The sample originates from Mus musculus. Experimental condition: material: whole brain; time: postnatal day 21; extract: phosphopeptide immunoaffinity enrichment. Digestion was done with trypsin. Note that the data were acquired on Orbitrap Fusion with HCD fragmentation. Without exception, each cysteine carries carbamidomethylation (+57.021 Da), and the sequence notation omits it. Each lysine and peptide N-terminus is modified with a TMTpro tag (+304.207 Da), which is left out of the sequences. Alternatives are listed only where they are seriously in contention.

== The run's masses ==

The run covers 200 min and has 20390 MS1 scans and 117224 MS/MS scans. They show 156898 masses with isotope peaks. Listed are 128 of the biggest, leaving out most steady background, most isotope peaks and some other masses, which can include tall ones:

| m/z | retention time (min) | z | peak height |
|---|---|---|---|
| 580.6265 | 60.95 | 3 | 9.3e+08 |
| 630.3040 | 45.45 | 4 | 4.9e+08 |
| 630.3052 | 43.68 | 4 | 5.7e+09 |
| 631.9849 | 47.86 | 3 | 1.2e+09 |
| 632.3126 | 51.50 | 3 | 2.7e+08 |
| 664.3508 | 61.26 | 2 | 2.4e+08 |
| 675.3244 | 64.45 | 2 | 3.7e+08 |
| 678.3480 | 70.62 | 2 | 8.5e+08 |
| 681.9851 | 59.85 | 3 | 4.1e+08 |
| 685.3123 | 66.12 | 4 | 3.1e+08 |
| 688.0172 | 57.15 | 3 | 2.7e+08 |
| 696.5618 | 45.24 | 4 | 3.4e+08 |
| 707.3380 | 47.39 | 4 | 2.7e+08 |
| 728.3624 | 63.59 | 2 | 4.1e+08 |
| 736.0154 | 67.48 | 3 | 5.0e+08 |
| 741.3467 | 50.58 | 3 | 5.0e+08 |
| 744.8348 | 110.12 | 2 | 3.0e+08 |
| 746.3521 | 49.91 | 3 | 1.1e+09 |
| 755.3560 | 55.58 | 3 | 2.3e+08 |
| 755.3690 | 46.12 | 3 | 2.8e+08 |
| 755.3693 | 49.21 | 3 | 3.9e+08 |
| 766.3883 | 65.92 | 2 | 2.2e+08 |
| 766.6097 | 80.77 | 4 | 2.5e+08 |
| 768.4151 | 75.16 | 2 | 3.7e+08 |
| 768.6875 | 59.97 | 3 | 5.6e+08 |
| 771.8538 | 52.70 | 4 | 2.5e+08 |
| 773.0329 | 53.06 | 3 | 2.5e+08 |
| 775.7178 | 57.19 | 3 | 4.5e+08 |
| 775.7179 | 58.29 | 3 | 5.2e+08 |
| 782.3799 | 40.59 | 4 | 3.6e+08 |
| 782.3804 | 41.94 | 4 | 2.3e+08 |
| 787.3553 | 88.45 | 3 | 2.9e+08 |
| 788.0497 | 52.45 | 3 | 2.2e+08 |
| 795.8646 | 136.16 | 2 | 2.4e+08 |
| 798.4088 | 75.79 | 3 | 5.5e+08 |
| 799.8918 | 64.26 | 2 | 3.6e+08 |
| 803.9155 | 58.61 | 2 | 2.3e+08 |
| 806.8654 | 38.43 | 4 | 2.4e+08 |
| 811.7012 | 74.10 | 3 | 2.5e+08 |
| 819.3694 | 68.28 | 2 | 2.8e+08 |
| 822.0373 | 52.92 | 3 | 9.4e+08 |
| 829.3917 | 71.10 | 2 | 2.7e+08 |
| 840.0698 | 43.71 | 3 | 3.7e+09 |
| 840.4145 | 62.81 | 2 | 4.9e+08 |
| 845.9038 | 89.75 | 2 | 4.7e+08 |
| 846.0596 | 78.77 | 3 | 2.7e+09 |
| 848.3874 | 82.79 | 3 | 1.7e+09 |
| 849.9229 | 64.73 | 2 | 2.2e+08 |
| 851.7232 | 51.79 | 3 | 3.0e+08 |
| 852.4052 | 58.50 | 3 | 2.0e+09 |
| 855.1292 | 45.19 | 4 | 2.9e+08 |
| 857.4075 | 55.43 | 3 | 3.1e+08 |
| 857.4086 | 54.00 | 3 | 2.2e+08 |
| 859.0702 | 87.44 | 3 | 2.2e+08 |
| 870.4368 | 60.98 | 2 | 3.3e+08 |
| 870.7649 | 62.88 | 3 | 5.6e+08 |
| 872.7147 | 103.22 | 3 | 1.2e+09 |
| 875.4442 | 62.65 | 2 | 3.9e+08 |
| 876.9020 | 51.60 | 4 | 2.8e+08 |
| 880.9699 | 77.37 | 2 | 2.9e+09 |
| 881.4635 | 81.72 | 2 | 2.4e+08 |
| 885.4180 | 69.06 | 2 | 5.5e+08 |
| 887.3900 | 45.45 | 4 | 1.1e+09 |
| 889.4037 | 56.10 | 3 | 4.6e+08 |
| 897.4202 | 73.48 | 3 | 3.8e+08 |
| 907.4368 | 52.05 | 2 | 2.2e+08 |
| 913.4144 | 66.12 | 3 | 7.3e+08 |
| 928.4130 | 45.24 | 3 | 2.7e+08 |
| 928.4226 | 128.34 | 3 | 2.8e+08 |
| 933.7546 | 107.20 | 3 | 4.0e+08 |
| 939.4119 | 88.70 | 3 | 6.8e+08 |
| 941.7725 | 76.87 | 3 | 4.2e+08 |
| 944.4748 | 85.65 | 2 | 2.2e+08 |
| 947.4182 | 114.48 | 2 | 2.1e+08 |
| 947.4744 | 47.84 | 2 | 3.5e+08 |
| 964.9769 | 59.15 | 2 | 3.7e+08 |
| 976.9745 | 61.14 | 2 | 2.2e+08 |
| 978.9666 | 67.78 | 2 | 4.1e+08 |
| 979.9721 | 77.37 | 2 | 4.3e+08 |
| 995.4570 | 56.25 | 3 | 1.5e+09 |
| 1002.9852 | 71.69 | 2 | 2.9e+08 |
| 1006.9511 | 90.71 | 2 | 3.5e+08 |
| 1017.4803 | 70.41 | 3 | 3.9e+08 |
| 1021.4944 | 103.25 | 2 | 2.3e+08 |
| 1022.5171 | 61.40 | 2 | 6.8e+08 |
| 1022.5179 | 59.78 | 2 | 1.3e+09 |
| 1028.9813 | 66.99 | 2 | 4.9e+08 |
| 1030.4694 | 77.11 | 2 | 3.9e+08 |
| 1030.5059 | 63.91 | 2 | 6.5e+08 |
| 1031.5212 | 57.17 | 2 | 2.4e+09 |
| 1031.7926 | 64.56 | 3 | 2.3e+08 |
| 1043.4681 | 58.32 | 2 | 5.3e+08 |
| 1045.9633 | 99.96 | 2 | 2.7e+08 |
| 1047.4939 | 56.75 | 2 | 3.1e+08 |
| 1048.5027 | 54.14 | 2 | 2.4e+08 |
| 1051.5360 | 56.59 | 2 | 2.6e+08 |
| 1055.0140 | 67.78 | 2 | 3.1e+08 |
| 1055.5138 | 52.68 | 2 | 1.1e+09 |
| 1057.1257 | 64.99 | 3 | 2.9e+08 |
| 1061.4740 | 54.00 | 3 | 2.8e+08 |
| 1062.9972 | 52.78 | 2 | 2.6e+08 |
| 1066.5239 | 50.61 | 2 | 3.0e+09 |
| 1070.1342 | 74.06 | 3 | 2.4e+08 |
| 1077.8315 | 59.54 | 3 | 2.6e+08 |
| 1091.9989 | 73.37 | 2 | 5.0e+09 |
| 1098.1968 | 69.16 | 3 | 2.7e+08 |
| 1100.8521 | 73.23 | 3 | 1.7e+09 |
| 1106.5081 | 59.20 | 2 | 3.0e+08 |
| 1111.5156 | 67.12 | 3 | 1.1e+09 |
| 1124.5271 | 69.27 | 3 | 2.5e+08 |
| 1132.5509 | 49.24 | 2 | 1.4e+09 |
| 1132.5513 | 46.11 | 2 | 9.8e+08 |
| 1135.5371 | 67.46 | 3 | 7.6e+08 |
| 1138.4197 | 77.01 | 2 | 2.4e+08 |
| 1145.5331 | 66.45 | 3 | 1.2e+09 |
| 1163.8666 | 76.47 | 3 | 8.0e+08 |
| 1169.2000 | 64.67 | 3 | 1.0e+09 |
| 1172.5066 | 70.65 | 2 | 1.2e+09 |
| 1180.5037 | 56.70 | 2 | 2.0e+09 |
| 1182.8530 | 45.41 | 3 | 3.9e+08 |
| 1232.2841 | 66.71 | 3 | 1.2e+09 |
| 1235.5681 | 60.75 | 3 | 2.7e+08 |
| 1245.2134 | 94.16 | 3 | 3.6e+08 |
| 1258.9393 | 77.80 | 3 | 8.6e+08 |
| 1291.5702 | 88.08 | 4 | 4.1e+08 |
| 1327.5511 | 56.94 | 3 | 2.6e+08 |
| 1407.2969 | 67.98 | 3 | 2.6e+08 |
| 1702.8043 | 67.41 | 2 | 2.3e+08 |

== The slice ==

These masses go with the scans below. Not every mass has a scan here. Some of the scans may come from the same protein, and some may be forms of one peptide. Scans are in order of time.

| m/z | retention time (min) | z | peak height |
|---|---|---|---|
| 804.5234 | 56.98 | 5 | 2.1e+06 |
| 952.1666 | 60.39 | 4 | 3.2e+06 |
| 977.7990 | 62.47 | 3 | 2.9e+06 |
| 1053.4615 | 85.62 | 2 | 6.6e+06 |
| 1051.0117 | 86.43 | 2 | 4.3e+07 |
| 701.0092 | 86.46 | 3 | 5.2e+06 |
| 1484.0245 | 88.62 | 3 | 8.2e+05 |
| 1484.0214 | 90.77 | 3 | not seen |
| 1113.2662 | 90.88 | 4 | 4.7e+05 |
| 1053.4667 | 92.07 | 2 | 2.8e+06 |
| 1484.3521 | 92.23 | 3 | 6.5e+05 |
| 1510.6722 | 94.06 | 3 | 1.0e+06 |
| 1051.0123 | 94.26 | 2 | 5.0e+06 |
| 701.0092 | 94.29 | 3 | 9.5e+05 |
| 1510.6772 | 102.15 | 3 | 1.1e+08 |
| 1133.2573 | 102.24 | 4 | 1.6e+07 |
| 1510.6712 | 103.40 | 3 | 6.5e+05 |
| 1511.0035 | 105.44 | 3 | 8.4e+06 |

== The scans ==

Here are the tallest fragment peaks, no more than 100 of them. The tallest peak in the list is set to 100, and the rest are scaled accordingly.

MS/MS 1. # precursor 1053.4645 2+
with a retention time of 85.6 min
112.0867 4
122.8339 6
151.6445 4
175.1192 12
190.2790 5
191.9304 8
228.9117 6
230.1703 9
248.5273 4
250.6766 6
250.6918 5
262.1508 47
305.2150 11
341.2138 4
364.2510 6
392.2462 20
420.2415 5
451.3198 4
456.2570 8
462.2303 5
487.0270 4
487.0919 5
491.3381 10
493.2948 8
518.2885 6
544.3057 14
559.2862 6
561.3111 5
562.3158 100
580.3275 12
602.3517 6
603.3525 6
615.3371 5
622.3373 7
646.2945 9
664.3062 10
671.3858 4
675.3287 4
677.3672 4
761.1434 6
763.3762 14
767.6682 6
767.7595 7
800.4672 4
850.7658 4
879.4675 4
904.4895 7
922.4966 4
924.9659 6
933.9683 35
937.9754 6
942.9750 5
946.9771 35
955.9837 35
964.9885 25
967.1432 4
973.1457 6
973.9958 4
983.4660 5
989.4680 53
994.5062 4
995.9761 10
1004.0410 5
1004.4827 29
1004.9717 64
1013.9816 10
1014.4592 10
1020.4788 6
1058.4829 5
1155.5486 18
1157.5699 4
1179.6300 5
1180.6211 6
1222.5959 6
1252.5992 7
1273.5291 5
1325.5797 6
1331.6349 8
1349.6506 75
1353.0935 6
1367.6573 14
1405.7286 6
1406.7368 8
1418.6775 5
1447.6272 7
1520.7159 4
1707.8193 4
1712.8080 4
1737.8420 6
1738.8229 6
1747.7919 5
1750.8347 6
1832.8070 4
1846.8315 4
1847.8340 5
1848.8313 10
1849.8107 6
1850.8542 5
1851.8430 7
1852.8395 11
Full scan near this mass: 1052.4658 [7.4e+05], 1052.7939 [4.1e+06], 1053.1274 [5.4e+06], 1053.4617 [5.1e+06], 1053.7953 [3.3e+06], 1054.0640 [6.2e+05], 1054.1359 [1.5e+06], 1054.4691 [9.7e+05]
Top candidate: STELGSDYYELS[+79.9663]DSR (90%)
Protein: Microtubule-associated protein 2 (Map2, P20357)
Peaks accounted for: 112.0867 (R-NH3 immonium); 175.1192 (y1); 262.1508 (y2); 305.2150 (cleaved tag); 364.2510 (a1); 392.2462 (b1); 493.2948 (b2); 559.2862 (y5-H3PO4); 622.3373 (b3); 879.4675 (b6); 994.5062 (b7); 1004.4827 (p-H3PO4++); 1014.4592 (y8-H3PO4); 1157.5699 (b8); 1273.5291 (y11-H3PO4)

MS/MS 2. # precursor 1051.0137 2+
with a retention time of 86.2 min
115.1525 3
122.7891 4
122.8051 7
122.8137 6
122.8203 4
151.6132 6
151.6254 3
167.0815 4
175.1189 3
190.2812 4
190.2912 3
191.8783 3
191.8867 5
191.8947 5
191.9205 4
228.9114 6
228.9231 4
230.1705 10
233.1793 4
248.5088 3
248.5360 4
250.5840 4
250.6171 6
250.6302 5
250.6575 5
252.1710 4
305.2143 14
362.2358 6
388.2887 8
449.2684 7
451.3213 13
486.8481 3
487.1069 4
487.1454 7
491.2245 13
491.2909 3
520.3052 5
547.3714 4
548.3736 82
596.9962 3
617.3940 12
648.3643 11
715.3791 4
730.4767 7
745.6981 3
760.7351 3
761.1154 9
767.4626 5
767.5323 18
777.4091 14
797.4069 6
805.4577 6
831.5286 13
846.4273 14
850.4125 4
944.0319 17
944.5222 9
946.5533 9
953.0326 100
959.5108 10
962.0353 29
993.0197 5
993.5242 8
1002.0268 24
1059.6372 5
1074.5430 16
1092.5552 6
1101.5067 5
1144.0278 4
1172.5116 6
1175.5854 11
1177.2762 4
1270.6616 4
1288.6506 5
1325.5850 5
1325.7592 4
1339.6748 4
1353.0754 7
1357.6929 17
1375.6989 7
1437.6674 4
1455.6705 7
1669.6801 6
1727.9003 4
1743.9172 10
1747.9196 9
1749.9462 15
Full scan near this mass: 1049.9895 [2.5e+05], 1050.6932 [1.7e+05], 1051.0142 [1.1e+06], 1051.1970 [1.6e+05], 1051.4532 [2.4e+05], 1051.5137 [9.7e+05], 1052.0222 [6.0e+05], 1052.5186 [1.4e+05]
Top candidate: GSAQES[+79.9663]LDTIS[+79.9663]PK (99%)
Protein: Microtubule-associated protein 2 (Map2, P20357)
Peaks accounted for: 305.2143 (cleaved tag); 362.2358 (b1); 449.2684 (b2); 451.3213 (y1); 520.3052 (b3); 548.3736 (y2); 617.3940 (y3-H3PO4); 648.3643 (b4); 715.3791 (y3); 730.4767 (y4-H3PO4); 777.4091 (b5); 831.5286 (y5-H3PO4); 846.4273 (b6-H3PO4); 946.5533 (y6-H3PO4); 959.5108 (b7-H3PO4); 1002.0268 (p-H3PO4++); 1059.6372 (y7-H3PO4); 1074.5430 (b8-H3PO4); 1172.5116 (b8); 1175.5854 (b9-H3PO4); 1455.6705 (b11-H3PO4)

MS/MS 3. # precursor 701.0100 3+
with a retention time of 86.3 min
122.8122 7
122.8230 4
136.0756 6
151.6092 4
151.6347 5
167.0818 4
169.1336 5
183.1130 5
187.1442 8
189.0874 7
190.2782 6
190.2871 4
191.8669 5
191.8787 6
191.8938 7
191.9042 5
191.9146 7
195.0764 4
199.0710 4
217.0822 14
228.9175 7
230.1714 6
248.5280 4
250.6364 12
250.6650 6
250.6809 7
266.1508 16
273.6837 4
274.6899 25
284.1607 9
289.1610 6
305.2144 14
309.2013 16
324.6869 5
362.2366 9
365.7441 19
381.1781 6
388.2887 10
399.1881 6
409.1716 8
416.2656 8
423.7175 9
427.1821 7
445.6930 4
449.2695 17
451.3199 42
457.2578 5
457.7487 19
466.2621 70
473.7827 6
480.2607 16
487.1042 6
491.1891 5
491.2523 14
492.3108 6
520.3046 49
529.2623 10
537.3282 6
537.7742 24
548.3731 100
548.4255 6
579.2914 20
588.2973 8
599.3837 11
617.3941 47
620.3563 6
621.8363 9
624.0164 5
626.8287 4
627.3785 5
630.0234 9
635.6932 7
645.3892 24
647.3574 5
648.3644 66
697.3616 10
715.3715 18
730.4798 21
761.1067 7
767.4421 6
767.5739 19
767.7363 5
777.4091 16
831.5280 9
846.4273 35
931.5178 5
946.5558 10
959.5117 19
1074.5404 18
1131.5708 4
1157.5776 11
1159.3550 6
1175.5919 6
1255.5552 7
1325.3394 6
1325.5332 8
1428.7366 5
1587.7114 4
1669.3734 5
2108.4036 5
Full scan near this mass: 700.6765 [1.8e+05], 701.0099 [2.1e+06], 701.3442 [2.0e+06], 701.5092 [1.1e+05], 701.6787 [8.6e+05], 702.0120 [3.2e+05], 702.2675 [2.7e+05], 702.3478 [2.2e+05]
The same neutral mass as scan 2, in a different charge state and at about the same time. Shared peaks include scan 2's b1, b2, b3, b4, b5, y1, y2 and y3.
Top candidate: GSAQES[+79.9663]LDTIS[+79.9663]PK (99%)
Protein: Microtubule-associated protein 2 (Map2, P20357)
Peaks accounted for: 189.0874 (internal DT-CO); 199.0710 (internal DT-H2O); 217.0822 (internal DT); 274.6899 (y2++); 305.2144 (cleaved tag); 309.2013 (y3-H3PO4++); 362.2366 (b1); 365.7441 (y4-H3PO4++); 416.2656 (y5-H3PO4++); 449.2695 (b2); 451.3199 (y1); 473.7827 (y6-H3PO4++); 492.3108 (a3); 520.3046 (b3); 548.3731 (y2); 617.3941 (y3-H3PO4); 648.3644 (b4); 697.3616 (y3-H2O); 715.3715 (y3); 730.4798 (y4-H3PO4); 777.4091 (b5); 831.5280 (y5-H3PO4); 846.4273 (b6-H3PO4); 946.5558 (y6-H3PO4); 959.5117 (b7-H3PO4); 1074.5404 (b8-H3PO4); 1175.5919 (b9-H3PO4); 1255.5552 (b9-H2O)

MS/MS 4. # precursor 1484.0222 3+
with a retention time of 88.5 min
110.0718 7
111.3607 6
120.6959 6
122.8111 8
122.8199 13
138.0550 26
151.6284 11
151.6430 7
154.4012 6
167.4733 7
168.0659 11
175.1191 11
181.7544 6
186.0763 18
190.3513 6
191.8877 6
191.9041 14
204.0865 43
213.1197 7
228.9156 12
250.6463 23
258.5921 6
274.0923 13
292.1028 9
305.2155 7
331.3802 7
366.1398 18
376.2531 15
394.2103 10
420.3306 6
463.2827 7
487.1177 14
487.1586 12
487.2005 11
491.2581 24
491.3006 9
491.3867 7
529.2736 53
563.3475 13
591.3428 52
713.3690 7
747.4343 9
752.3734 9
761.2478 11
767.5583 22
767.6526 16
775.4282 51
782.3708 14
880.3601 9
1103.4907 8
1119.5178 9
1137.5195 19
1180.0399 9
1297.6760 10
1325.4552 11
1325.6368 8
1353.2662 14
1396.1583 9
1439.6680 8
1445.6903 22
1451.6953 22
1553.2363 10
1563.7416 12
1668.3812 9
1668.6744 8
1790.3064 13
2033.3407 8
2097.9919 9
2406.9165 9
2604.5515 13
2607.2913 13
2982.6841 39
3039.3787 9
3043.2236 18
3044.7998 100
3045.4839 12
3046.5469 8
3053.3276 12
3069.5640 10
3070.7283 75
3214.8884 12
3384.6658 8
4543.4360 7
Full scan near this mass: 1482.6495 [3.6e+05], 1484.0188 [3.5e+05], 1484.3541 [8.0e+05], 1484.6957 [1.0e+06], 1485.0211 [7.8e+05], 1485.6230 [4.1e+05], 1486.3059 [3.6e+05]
Top candidate: ASQPSPPAQEAGYSTLAQSYTPDHPSELPEEPSS[+79.9663]PQER (80%); else ASQPSPPAQEAGYSTLAQSYTPDHPSELPEEPS[+79.9663]SPQER (10%)
Same sequence; the site is what is uncertain.
Protein: Microtubule-associated protein 2 (Map2, P20357)
Fragments explained for the leading candidate: 110.0718 (H immonium); 175.1191 (y1); 305.2155 (cleaved tag); 376.2531 (b1); 394.2103 (internal PPAQ); 463.2827 (b2); 529.2736 (y4); 563.3475 (a3); 591.3428 (b3); 747.4343 (a5); 775.4282 (b5); 880.3601 (y7); 1137.5195 (y10-H3PO4); 1297.6760 (b10); 1563.7416 (y14-H3PO4)

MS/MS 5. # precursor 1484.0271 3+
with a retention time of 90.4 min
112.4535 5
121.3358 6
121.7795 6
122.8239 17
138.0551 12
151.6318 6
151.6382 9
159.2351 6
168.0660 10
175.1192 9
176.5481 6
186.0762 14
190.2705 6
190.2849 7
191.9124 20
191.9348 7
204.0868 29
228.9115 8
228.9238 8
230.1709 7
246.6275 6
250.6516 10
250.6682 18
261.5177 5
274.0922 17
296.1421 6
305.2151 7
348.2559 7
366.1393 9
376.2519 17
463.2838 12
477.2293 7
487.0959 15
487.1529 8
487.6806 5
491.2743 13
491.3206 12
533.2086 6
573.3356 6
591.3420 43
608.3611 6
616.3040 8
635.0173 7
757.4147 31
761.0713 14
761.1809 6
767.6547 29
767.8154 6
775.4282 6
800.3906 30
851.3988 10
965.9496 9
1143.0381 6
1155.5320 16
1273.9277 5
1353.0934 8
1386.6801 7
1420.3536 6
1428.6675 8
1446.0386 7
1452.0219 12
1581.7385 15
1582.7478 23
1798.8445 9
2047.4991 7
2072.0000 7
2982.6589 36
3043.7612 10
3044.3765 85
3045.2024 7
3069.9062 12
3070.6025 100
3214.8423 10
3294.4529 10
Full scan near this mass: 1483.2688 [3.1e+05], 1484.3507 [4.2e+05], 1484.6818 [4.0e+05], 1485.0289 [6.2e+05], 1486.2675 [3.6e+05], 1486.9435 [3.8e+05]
Top candidate: ASQPS[+79.9663]PPAQEAGYSTLAQSYTPDHPSELPEEPSSPQER (35%); else ASQPSPPAQEAGY[+79.9663]STLAQSYTPDHPSELPEEPSSPQER (15%); else ASQPSPPAQEAGYSTLAQSYT[+79.9663]PDHPSELPEEPSSPQER (10%); else ASQPSPPAQEAGYSTLAQSY[+79.9663]TPDHPSELPEEPSSPQER (10%); else other (30%)
Same sequence; the site is what is uncertain.
Protein: Microtubule-associated protein 2 (Map2, P20357), if the peptide is right
Fragments explained for the leading candidate: 175.1192 (y1); 305.2151 (cleaved tag); 348.2559 (a1); 376.2519 (b1); 463.2838 (b2); 573.3356 (b3-H2O); 591.3420 (b3); 616.3040 (y5); 757.4147 (b5-H3PO4); 800.3906 (y7); 965.9496 (y17++); 1155.5320 (y10); 1581.7385 (y14); 1582.7478 (y14 isotope)

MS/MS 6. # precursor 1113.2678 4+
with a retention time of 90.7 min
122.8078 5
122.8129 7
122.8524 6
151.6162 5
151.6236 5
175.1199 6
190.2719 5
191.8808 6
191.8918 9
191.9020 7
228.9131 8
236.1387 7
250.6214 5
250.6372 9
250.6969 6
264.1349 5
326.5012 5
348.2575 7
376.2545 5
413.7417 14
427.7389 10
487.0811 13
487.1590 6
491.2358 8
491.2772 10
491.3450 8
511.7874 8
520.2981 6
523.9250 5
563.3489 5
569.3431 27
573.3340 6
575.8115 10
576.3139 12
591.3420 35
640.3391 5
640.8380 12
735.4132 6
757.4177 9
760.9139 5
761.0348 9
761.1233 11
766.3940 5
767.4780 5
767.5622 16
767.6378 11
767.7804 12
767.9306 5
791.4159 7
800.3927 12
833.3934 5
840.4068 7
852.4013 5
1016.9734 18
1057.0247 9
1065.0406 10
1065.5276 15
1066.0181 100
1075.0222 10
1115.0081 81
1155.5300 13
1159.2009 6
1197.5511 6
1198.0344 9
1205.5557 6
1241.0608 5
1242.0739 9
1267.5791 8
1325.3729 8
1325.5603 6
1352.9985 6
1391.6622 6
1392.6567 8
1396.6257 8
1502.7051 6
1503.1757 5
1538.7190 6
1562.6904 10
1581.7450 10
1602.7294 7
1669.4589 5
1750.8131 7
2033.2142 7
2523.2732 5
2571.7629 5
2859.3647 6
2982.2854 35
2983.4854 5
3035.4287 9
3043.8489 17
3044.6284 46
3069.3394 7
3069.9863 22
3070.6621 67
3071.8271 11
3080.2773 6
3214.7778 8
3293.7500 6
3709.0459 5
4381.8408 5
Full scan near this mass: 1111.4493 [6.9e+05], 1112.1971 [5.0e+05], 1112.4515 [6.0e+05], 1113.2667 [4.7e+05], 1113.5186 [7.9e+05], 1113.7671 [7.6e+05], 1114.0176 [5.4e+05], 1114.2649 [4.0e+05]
Top candidate: ASQPS[+79.9663]PPAQEAGYSTLAQSYTPDHPSELPEEPSSPQER (90%)
Protein: Microtubule-associated protein 2 (Map2, P20357)
Peaks accounted for: 175.1199 (y1); 348.2575 (a1); 376.2545 (b1); 563.3489 (a3); 573.3340 (b3-H2O); 591.3420 (b3); 757.4177 (b5-H3PO4); 800.3927 (y7); 1155.5300 (y10); 1205.5557 (y21++); 1241.0608 (y22++); 1391.6622 (y25++); 1581.7450 (y14); 3035.4287 (b26-H2O)

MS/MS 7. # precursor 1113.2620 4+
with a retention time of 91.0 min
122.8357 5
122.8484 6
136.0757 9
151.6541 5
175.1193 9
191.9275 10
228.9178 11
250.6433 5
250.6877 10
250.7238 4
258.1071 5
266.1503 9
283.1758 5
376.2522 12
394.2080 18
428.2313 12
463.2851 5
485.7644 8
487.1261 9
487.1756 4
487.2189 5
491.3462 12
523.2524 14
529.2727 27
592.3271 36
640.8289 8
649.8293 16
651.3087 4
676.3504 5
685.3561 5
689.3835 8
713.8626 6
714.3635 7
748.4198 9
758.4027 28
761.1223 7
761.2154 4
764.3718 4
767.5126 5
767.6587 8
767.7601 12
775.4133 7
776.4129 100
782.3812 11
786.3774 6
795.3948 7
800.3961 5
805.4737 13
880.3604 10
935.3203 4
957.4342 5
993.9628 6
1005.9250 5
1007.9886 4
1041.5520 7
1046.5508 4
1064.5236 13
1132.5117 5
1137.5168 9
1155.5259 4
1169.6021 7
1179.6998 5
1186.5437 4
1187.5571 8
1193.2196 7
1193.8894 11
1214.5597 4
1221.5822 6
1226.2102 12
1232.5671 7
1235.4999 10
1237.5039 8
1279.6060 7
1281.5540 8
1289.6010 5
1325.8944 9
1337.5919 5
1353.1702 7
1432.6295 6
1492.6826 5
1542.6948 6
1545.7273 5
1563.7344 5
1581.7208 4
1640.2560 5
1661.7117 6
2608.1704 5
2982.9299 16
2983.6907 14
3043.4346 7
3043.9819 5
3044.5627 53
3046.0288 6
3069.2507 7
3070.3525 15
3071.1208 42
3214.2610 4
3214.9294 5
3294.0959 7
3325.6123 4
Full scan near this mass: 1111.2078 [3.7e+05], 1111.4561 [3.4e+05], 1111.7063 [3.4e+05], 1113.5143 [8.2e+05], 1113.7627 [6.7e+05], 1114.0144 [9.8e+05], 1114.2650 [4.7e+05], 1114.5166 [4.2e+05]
Top candidate: ASQPSPPAQEAGYSTLAQSYTPDHPSELPEEPSS[+79.9663]PQER (75%); else ASQPSPPAQEAGYSTLAQSYTPDHPSELPEEPS[+79.9663]SPQER (15%)
Same sequence; the site is what is uncertain.
Protein: Microtubule-associated protein 2 (Map2, P20357)
Fragments explained for the leading candidate: 136.0757 (Y immonium); 175.1193 (y1); 376.2522 (b1); 463.2851 (b2); 529.2727 (y4); 758.4027 (b5-NH3); 782.3812 (y7-H3PO4); 880.3604 (y7); 1005.9250 (y17++); 1132.5117 (y20-H3PO4++); 1235.4999 (y10); 1337.5919 (y23++); 1492.6826 (y27-H3PO4++); 1563.7344 (y14-H3PO4); 1661.7117 (y14)

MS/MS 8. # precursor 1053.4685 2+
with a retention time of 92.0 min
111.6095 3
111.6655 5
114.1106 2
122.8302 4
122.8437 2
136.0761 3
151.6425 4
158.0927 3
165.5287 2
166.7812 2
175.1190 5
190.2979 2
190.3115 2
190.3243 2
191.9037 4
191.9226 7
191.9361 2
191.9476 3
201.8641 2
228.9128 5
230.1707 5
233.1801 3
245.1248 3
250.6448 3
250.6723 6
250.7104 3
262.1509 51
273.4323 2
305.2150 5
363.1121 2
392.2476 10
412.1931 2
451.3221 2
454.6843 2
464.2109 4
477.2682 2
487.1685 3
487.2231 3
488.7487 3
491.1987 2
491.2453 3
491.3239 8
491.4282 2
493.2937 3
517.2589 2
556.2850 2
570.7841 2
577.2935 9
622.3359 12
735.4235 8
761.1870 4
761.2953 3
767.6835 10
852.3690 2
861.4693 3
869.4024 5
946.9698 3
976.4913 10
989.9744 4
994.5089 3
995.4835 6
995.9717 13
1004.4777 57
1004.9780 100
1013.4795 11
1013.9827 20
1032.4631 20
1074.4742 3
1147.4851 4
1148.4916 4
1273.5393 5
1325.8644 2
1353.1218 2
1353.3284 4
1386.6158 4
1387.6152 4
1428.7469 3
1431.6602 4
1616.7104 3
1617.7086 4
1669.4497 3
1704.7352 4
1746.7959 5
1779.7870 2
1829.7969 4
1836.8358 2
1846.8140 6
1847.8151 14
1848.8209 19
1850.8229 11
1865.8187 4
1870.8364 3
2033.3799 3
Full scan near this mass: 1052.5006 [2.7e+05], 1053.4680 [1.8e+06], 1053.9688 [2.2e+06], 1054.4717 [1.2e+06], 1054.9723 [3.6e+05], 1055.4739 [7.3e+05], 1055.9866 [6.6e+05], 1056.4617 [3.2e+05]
The same precursor as scan 1, but 6 min later. A modification may sit on another residue here, which would move the fragments between the two sites. Shared peaks include scan 1's b1, b2, b3, y1 and y2.
Top candidate: STELGS[+79.9663]DYYELSDSR (99%)
Protein: Microtubule-associated protein 2 (Map2, P20357)
Peaks accounted for: 136.0761 (Y immonium); 158.0927 (y1-NH3); 175.1190 (y1); 245.1248 (y2-NH3); 262.1509 (y2); 305.2150 (cleaved tag); 392.2476 (b1); 464.2109 (y4); 493.2937 (b2); 577.2935 (y5); 622.3359 (b3); 735.4235 (b4); 852.3690 (y7-NH3); 861.4693 (b6-H3PO4); 869.4024 (y7); 976.4913 (b7-H3PO4); 1004.4777 (p-H3PO4++); 1004.9780 (p-H3PO4++ isotope); 1032.4631 (y8); 1074.4742 (b7); 1147.4851 (y9); 1148.4916 (y9 isotope); 1273.5393 (y11-H3PO4); 1386.6158 (y12-H3PO4); 1387.6152 (y12-H3PO4 isotope); 1431.6602 (b10-H3PO4); 1616.7104 (y14-H3PO4); 1617.7086 (y14-H3PO4 isotope); 1746.7959 (b13-H3PO4)

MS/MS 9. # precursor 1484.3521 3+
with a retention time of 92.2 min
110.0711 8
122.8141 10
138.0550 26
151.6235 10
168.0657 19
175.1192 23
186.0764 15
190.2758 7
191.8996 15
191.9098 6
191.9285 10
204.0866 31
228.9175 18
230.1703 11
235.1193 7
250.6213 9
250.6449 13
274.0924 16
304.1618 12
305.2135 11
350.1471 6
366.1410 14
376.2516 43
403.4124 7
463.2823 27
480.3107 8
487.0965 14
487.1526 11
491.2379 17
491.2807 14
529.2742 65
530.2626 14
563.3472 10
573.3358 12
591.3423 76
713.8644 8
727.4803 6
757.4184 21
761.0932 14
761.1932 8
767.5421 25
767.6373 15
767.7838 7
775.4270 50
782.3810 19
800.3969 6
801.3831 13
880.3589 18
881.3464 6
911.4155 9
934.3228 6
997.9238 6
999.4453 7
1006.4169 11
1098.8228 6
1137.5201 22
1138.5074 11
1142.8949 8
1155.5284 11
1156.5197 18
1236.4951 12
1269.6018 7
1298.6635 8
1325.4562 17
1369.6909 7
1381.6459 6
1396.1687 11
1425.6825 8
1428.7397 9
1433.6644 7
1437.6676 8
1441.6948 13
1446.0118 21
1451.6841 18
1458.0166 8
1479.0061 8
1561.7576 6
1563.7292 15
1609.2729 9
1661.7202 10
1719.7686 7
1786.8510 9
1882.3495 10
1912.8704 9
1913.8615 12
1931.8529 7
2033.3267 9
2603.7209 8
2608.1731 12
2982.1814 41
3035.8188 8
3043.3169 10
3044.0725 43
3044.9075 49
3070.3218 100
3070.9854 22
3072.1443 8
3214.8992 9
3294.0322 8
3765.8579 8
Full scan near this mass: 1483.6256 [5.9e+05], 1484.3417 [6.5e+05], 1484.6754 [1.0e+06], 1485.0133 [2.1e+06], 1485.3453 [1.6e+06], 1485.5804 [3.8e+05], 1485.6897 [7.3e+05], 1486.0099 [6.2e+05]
Top candidate: ASQPSPPAQEAGYSTLAQSYTPDHPSELPEEPSS[+79.9663]PQER at M+1 (65%); else ASQPSPPAQ[+0.9840]EAGYSTLAQSYTPDHPS[+79.9663]ELPEEPSSPQER (20%); else ASQPSPPAQEAGYSTLAQSYTPDHPSELPEEPS[+79.9663]SPQER at M+1 (5%)
Protein: Microtubule-associated protein 2 (Map2, P20357)
Fragments explained for the leading candidate: 110.0711 (H immonium); 175.1192 (y1); 304.1618 (y2); 305.2135 (cleaved tag); 350.1471 (internal PDH); 376.2516 (b1); 463.2823 (b2); 529.2742 (y4); 563.3472 (a3); 573.3358 (b3-H2O); 591.3423 (b3); 757.4184 (b5-H2O); 775.4270 (b5); 782.3810 (y7-H3PO4); 880.3589 (y7); 911.4155 (y8-H3PO4); 1137.5201 (y10-H3PO4); 1563.7292 (y14-H3PO4); 1661.7202 (y14); 1912.8704 (y17-H3PO4); 1913.8615 (y17-H3PO4 isotope)

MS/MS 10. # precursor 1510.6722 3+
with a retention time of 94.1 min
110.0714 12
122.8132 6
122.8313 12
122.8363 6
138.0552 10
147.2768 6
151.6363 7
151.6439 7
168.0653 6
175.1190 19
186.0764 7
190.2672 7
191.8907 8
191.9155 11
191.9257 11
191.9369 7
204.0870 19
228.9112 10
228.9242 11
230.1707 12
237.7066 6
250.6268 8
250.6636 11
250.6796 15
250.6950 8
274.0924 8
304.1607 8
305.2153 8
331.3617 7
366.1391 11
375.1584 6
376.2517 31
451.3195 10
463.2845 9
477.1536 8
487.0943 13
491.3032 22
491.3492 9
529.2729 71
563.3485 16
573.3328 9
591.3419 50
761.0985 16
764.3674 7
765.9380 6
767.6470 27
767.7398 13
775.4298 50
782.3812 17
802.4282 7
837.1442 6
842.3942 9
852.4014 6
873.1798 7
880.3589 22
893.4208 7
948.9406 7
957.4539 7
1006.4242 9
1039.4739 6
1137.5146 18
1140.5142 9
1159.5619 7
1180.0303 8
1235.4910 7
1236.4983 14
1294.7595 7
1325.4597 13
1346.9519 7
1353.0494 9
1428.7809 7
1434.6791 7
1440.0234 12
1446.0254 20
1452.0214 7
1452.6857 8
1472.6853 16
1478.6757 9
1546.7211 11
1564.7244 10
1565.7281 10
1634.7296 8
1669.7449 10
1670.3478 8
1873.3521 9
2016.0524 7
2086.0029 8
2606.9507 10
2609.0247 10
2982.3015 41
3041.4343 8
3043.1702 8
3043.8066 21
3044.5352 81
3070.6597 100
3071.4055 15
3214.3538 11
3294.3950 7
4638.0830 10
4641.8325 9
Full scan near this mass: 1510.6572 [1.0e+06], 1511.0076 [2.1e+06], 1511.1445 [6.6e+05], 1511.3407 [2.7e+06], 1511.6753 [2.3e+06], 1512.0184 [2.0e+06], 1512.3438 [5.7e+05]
Top candidate: ASQPSPPAQEAGYSTLAQSYTPDHPS[+79.9663]ELPEEPSS[+79.9663]PQER (25%); else ASQPSPPAQEAGY[+79.9663]STLAQSYTPDHPSELPEEPSS[+79.9663]PQER (10%); else ASQPSPPAQEAGYSTLAQSYT[+79.9663]PDHPSELPEEPSS[+79.9663]PQER (10%); else ASQPSPPAQEAGYSTLAQSY[+79.9663]TPDHPSELPEEPSS[+79.9663]PQER (10%); else other (45%)
Same sequence; the site is what is uncertain.
Protein: Microtubule-associated protein 2 (Map2, P20357), if the peptide is right
Fragments explained for the leading candidate: 110.0714 (H immonium); 175.1190 (y1); 304.1607 (y2); 305.2153 (cleaved tag); 376.2517 (b1); 463.2845 (b2); 529.2729 (y4); 563.3485 (a3); 573.3328 (b3-H2O); 591.3419 (b3); 775.4298 (b5); 782.3812 (y7-H3PO4); 880.3589 (y7); 1137.5146 (y10-H3PO4); 1235.4910 (y10); 1434.6791 (b25-H2O++)

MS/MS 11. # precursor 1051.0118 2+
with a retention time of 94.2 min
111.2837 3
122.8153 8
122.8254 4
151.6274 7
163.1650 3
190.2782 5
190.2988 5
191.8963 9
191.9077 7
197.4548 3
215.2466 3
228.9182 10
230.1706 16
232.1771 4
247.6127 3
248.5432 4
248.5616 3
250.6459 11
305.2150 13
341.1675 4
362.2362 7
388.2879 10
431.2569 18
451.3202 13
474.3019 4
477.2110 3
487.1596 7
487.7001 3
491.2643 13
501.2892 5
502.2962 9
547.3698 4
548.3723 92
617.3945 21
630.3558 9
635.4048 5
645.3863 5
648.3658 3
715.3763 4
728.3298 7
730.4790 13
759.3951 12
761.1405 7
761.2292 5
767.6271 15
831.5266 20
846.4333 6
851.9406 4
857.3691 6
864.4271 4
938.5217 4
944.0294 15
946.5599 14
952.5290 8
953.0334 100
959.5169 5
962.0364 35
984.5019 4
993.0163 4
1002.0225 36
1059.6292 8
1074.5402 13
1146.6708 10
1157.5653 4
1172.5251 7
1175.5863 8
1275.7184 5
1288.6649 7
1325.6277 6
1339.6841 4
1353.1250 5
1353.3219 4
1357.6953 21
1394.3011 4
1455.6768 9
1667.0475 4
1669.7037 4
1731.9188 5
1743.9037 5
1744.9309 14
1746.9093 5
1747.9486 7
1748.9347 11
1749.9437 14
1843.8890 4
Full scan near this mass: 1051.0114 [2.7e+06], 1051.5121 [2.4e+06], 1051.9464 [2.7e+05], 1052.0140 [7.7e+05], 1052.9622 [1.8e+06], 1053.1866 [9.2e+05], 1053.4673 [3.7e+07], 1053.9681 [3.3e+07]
The same neutral mass as scan 3, in a different charge state, but 8 min later. A modification may sit on another residue here, which would move the fragments between the two sites. Recurring here: that scan's b1, y1, y2 and y3.
Top candidate: GS[+79.9663]AQESLDTIS[+79.9663]PK (99%)
Protein: Microtubule-associated protein 2 (Map2, P20357)
Peaks accounted for: 305.2150 (cleaved tag); 362.2362 (b1); 431.2569 (b2-H3PO4); 451.3202 (y1); 502.2962 (b3-H3PO4); 548.3723 (y2); 617.3945 (y3-H3PO4); 630.3558 (b4-H3PO4); 715.3763 (y3); 728.3298 (b4); 730.4790 (y4-H3PO4); 759.3951 (b5-H3PO4); 831.5266 (y5-H3PO4); 846.4333 (b6-H3PO4); 857.3691 (b5); 946.5599 (y6-H3PO4); 959.5169 (b7-H3PO4); 1002.0225 (p-H3PO4++); 1059.6292 (y7-H3PO4); 1074.5402 (b8-H3PO4); 1146.6708 (y8-H3PO4); 1172.5251 (b8); 1175.5863 (b9-H3PO4); 1275.7184 (y9-H3PO4); 1288.6649 (b10-H3PO4); 1455.6768 (b11-H3PO4)

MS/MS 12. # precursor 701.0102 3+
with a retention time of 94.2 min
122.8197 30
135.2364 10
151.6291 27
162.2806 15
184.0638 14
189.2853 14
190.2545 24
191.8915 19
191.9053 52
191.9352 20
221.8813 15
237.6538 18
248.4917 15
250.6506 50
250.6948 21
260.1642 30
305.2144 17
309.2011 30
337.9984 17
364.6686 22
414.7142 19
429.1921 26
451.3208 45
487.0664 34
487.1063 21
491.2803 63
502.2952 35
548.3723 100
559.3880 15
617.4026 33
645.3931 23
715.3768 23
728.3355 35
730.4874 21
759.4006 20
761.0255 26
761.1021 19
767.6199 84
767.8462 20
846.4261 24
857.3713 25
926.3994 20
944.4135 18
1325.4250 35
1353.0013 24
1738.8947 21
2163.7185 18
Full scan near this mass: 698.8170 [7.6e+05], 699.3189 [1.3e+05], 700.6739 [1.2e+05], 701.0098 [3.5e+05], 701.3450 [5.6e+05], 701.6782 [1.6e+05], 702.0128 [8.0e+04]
The same neutral mass as scan 11, at another charge and at about the same time. Recurring here: that scan's b4, b5, y1, y2 and y3.
Top candidate: GS[+79.9663]AQESLDTIS[+79.9663]PK (99%)
Protein: Microtubule-associated protein 2 (Map2, P20357)
Peaks accounted for: 305.2144 (cleaved tag); 309.2011 (y3-H3PO4++); 451.3208 (y1); 502.2952 (b3-H3PO4); 548.3723 (y2); 617.4026 (y3-H3PO4); 715.3768 (y3); 728.3355 (b4); 730.4874 (y4-H3PO4); 759.4006 (b5-H3PO4); 846.4261 (b6-H3PO4); 857.3713 (b5); 926.3994 (b6-H2O); 944.4135 (b6)

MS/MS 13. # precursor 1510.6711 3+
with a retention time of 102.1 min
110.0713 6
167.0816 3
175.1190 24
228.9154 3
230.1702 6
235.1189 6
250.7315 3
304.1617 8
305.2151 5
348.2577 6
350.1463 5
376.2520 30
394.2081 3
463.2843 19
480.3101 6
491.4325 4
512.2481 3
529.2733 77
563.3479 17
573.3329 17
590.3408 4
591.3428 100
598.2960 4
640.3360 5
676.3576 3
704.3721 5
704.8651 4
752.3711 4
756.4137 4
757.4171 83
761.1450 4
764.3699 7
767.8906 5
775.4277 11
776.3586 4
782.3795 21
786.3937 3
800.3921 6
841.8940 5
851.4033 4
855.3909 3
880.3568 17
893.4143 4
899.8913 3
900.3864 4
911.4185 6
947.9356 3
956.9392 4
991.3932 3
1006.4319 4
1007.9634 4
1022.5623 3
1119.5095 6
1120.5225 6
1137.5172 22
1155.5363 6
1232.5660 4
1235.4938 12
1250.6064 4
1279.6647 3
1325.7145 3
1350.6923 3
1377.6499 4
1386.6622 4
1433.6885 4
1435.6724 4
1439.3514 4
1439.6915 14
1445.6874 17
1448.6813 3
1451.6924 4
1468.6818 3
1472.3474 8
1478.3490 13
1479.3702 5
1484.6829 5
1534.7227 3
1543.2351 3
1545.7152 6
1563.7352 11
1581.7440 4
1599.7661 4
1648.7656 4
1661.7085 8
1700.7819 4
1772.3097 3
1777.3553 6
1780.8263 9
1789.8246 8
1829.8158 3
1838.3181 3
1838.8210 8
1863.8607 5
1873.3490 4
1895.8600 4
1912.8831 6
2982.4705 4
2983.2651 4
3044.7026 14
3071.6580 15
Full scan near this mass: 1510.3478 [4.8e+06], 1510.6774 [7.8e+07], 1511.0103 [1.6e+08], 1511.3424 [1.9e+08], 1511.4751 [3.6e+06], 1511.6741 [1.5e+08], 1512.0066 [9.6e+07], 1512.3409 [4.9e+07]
Relative to scan 6, this peptide measures about 79.95 Da heavier. Shared peaks include scan 6's b1, b3 and y1. Shifted by that mass: scan 6's y7 to 880.3568, y10 to 1235.4938, y14 to 1661.7085.
Top candidate: ASQPS[+79.9663]PPAQEAGYSTLAQSYTPDHPSELPEEPSS[+79.9663]PQER (90%)
Protein: Microtubule-associated protein 2 (Map2, P20357)
Peaks accounted for: 110.0713 (H immonium); 175.1190 (y1); 235.1189 (internal HP); 304.1617 (y2); 305.2151 (cleaved tag); 348.2577 (a1); 350.1463 (internal PDH); 376.2520 (b1); 394.2081 (internal PPAQ); 463.2843 (b2); 512.2481 (y4-NH3); 529.2733 (y4); 563.3479 (a3); 573.3329 (b3-H2O); 591.3428 (b3); 598.2960 (y5-H3PO4); 757.4171 (b5-H3PO4); 782.3795 (y7-H3PO4); 855.3909 (b5); 880.3568 (y7); 899.8913 (y15++); 900.3864 (y15++ isotope); 911.4185 (y8-H3PO4); 956.9392 (y17-H3PO4++); 991.3932 (y8-H2O); 1022.5623 (b8-H3PO4); 1137.5172 (y10-H3PO4); 1235.4938 (y10); 1250.6064 (y11-H3PO4); 1279.6647 (b10-H3PO4); 1350.6923 (b11-H3PO4); 1377.6499 (b10); 1448.6813 (b11); 1563.7352 (y14-H3PO4); 1661.7085 (y14); 1700.7819 (y15-H3PO4); 1838.3181 (y33++); 1838.8210 (b15-H2O); 1912.8831 (y17-H3PO4)

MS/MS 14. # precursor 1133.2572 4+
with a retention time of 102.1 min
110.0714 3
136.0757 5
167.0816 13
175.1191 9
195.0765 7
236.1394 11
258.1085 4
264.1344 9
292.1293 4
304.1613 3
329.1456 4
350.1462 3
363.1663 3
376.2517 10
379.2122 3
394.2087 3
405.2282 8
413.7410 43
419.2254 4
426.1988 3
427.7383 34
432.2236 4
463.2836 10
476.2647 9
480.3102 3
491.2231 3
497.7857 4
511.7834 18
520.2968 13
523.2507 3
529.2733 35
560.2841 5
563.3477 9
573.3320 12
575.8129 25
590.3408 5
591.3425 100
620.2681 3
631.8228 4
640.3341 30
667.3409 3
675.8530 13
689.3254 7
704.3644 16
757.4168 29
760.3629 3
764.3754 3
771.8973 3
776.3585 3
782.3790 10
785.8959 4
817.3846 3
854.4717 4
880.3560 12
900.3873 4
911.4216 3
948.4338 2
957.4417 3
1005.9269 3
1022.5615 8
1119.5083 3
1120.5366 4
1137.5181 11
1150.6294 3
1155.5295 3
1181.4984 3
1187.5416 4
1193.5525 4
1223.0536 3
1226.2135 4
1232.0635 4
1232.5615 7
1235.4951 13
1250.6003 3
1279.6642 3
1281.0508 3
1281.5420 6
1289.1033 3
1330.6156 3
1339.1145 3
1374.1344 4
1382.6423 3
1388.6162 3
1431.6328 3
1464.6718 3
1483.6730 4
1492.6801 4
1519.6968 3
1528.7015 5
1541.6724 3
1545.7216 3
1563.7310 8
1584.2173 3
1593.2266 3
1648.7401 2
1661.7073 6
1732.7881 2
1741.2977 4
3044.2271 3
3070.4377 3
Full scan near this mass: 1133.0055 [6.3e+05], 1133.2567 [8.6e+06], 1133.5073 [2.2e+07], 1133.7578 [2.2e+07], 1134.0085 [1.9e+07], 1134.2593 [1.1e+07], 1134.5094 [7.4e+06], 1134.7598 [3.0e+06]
The same neutral mass as scan 13, in a different charge state and at about the same time. The peaks in common include that scan's b2, b3, y1, y2, y4, y7, y10 and y14.
Top candidate: ASQPS[+79.9663]PPAQEAGYSTLAQSYTPDHPSELPEEPSS[+79.9663]PQER (85%); else ASQPS[+79.9663]PPAQEAGYSTLAQSYTPDHPSELPEEPS[+79.9663]SPQER (15%)
Same sequence; the site is what is uncertain.
Protein: Microtubule-associated protein 2 (Map2, P20357)
Fragments explained for the leading candidate: 110.0714 (H immonium); 136.0757 (Y immonium); 175.1191 (y1); 258.1085 (internal QE); 292.1293 (internal AGY); 304.1613 (y2); 329.1456 (internal AQE); 350.1462 (internal PDH); 376.2517 (b1); 394.2087 (internal PPAQ); 426.1988 (internal PAQE); 432.2236 (y3); 463.2836 (b2); 523.2507 (internal PPAQE); 529.2733 (y4); 563.3477 (a3); 573.3320 (b3-H2O); 591.3425 (b3); 757.4168 (b5-H3PO4); 782.3790 (y7-H3PO4); 854.4717 (b6-H3PO4); 880.3560 (y7); 911.4216 (y8-H3PO4); 1005.9269 (y17++); 1022.5615 (b8-H3PO4); 1120.5366 (b8); 1137.5181 (y10-H3PO4); 1181.4984 (y20++); 1232.0635 (y22-H3PO4++); 1232.5615 (y22-H3PO4++ isotope); 1235.4951 (y10); 1250.6003 (y11-H3PO4); 1279.6642 (b10-H3PO4); 1281.0508 (y22++); 1281.5420 (y34+++); 1339.1145 (y24-H3PO4++); 1382.6423 (y25-H3PO4++); 1431.6328 (y25++); 1483.6730 (b25++); 1492.6801 (y27-H3PO4++); 1541.6724 (y27++); 1563.7310 (y14-H3PO4); 1661.7073 (y14)

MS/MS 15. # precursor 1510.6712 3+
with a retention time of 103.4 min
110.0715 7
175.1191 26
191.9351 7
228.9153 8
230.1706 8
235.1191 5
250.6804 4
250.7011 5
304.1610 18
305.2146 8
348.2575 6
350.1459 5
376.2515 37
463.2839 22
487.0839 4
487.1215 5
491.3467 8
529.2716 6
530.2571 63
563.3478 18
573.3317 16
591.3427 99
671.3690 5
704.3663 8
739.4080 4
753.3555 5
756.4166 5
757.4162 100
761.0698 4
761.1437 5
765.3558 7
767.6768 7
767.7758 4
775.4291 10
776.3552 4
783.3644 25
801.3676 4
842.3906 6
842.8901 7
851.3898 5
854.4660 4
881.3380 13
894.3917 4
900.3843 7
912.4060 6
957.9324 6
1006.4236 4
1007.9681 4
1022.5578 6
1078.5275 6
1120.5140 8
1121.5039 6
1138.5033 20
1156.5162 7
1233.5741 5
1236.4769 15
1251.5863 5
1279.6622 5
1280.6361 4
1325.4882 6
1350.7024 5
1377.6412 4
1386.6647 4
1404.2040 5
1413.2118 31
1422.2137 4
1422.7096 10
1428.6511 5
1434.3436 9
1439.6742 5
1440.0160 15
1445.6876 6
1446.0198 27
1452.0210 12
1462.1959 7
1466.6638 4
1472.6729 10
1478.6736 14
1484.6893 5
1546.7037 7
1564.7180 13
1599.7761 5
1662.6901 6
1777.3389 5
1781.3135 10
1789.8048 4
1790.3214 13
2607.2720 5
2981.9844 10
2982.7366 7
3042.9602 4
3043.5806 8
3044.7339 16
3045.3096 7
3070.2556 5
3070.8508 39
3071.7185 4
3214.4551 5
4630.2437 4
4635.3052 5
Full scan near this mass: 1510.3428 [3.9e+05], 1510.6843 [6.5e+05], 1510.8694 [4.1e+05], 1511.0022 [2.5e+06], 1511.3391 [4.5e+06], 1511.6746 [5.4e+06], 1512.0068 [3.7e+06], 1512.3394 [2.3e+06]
Top candidate: ASQPS[+79.9663]PPAQEAGYSTLAQSYT[+79.9663]PDHPSELPEEPSSPQER (20%); else ASQPS[+79.9663]PPAQEAGYSTLAQSY[+79.9663]TPDHPSELPEEPSSPQER (15%); else ASQPS[+79.9663]PPAQEAGYSTLAQS[+79.9663]YTPDHPSELPEEPSSPQER (15%); else ASQPS[+79.9663]PPAQEAGY[+79.9663]STLAQSYTPDHPSELPEEPSSPQER (15%); else other (35%)
Same sequence; the site is what is uncertain.
Protein: Microtubule-associated protein 2 (Map2, P20357), if the peptide is right
Fragments explained for the leading candidate: 110.0715 (H immonium); 175.1191 (y1); 235.1191 (internal HP); 304.1610 (y2); 305.2146 (cleaved tag); 348.2575 (a1); 350.1459 (internal PDH); 376.2515 (b1); 463.2839 (b2); 529.2716 (y4); 563.3478 (a3); 573.3317 (b3-H2O); 591.3427 (b3); 671.3690 (b4-NH3); 757.4162 (b5-H3PO4); 783.3644 (y7-NH3); 851.3898 (y15-NH3++); 854.4660 (b6-H3PO4); 912.4060 (y8-NH3); 1022.5578 (b8-H3PO4); 1138.5033 (y10-NH3); 1251.5863 (y11-NH3); 1279.6622 (b10-H3PO4); 1350.7024 (b11-H3PO4); 1377.6412 (b10); 1466.6638 (y13-H2O); 1484.6893 (y13); 1564.7180 (y14-NH3); 1789.8048 (y32++); 1790.3214 (y32++ isotope)

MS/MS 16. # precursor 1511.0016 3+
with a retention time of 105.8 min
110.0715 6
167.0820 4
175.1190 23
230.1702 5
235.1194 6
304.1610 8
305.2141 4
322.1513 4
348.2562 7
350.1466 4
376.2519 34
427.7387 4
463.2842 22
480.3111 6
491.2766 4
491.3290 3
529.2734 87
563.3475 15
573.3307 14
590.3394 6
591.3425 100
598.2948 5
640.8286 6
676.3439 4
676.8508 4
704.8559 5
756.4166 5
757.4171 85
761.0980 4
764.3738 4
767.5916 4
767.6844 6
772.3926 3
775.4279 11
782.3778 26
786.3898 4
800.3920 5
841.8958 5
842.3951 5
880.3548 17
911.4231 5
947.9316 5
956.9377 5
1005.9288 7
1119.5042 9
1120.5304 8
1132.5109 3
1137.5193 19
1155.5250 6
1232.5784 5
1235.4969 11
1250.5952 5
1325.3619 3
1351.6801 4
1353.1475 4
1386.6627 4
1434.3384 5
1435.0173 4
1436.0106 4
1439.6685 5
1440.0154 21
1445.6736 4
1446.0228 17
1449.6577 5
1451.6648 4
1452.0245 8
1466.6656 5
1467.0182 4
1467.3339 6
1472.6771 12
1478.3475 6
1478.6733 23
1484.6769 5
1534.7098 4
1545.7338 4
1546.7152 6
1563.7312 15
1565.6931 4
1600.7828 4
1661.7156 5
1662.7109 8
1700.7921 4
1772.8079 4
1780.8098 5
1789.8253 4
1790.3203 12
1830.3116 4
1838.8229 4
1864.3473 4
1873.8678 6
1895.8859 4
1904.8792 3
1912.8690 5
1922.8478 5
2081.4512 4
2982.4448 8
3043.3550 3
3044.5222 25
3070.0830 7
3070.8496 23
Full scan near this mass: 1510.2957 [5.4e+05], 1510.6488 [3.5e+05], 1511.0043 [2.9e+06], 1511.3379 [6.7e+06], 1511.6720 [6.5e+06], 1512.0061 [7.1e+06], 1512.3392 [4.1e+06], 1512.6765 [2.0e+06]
Top candidate: ASQPS[+79.9663]PPAQEAGYSTLAQSYTPDHPSELPEEPSS[+79.9663]PQER at M+1 (85%); else other (15%)
Protein: Microtubule-associated protein 2 (Map2, P20357)
Peaks accounted for: 110.0715 (H immonium); 175.1190 (y1); 235.1194 (internal HP); 304.1610 (y2); 305.2141 (cleaved tag); 322.1513 (internal HPS); 348.2562 (a1); 350.1466 (internal PDH); 376.2519 (b1); 463.2842 (b2); 529.2734 (y4); 563.3475 (a3); 573.3307 (b3-H2O); 591.3425 (b3); 598.2948 (y5-H3PO4); 757.4171 (b5-H3PO4); 782.3778 (y7-H3PO4); 880.3548 (y7); 911.4231 (y8-H3PO4); 956.9377 (y17-H3PO4++); 1005.9288 (y17++); 1120.5304 (b8); 1132.5109 (y20-H3PO4++); 1137.5193 (y10-H3PO4); 1235.4969 (y10); 1250.5952 (y11-H3PO4); 1466.6656 (y13-H3PO4); 1563.7312 (y14-H3PO4); 1661.7156 (y14); 1662.7109 (y14 isotope); 1700.7921 (y15-H3PO4); 1838.8229 (b15-H2O); 1912.8690 (y17-H3PO4)

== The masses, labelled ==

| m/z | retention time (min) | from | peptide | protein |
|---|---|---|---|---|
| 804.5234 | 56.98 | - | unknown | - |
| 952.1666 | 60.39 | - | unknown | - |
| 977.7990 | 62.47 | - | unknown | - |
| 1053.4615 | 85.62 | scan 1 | STELGSDYYELS[+79.9663]DSR | Map2 |
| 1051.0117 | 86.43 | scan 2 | GSAQES[+79.9663]LDTIS[+79.9663]PK | Map2 |
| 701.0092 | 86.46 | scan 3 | GSAQES[+79.9663]LDTIS[+79.9663]PK | Map2 |
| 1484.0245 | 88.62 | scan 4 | ASQPSPPAQEAGYSTLAQSYTPDHPSELPEEPSS[+79.9663]PQER (site uncertain) | Map2 |
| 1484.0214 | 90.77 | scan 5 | ASQPS[+79.9663]PPAQEAGYSTLAQSYTPDHPSELPEEPSSPQER (only a guess) | Map2, if the peptide is right |
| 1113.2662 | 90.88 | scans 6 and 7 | ASQPS[+79.9663]PPAQEAGYSTLAQSYTPDHPSELPEEPSSPQER | Map2 |
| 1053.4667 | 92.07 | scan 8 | STELGS[+79.9663]DYYELSDSR | Map2 |
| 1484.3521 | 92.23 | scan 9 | ASQPSPPAQEAGYSTLAQSYTPDHPSELPEEPSS[+79.9663]PQER at M+1 (modification uncertain) | Map2 |
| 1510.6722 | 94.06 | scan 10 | ASQPSPPAQEAGYSTLAQSYTPDHPS[+79.9663]ELPEEPSS[+79.9663]PQER (only a guess) | Map2, if the peptide is right |
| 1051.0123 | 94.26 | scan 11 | GS[+79.9663]AQESLDTIS[+79.9663]PK | Map2 |
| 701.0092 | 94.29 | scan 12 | GS[+79.9663]AQESLDTIS[+79.9663]PK | Map2 |
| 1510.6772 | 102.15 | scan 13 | ASQPS[+79.9663]PPAQEAGYSTLAQSYTPDHPSELPEEPSS[+79.9663]PQER | Map2 |
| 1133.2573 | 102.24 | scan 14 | ASQPS[+79.9663]PPAQEAGYSTLAQSYTPDHPSELPEEPSS[+79.9663]PQER (site uncertain) | Map2 |
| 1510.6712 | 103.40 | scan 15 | ASQPS[+79.9663]PPAQEAGYSTLAQSYT[+79.9663]PDHPSELPEEPSSPQER (only a guess) | Map2, if the peptide is right |
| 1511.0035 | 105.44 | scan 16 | ASQPS[+79.9663]PPAQEAGYSTLAQSYTPDHPSELPEEPSS[+79.9663]PQER at M+1 | Map2 |

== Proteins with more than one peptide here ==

- Scans 1, 2, 3, 4, 6, 7, 8, 9, 11, 12, 13, 14 and 16: 3 peptides of Microtubule-associated protein 2 (Map2, P20357). These scans cover residues 583-610 and 622-659 of its 1828 residues. Scans 5, 10 and 15 may belong here too.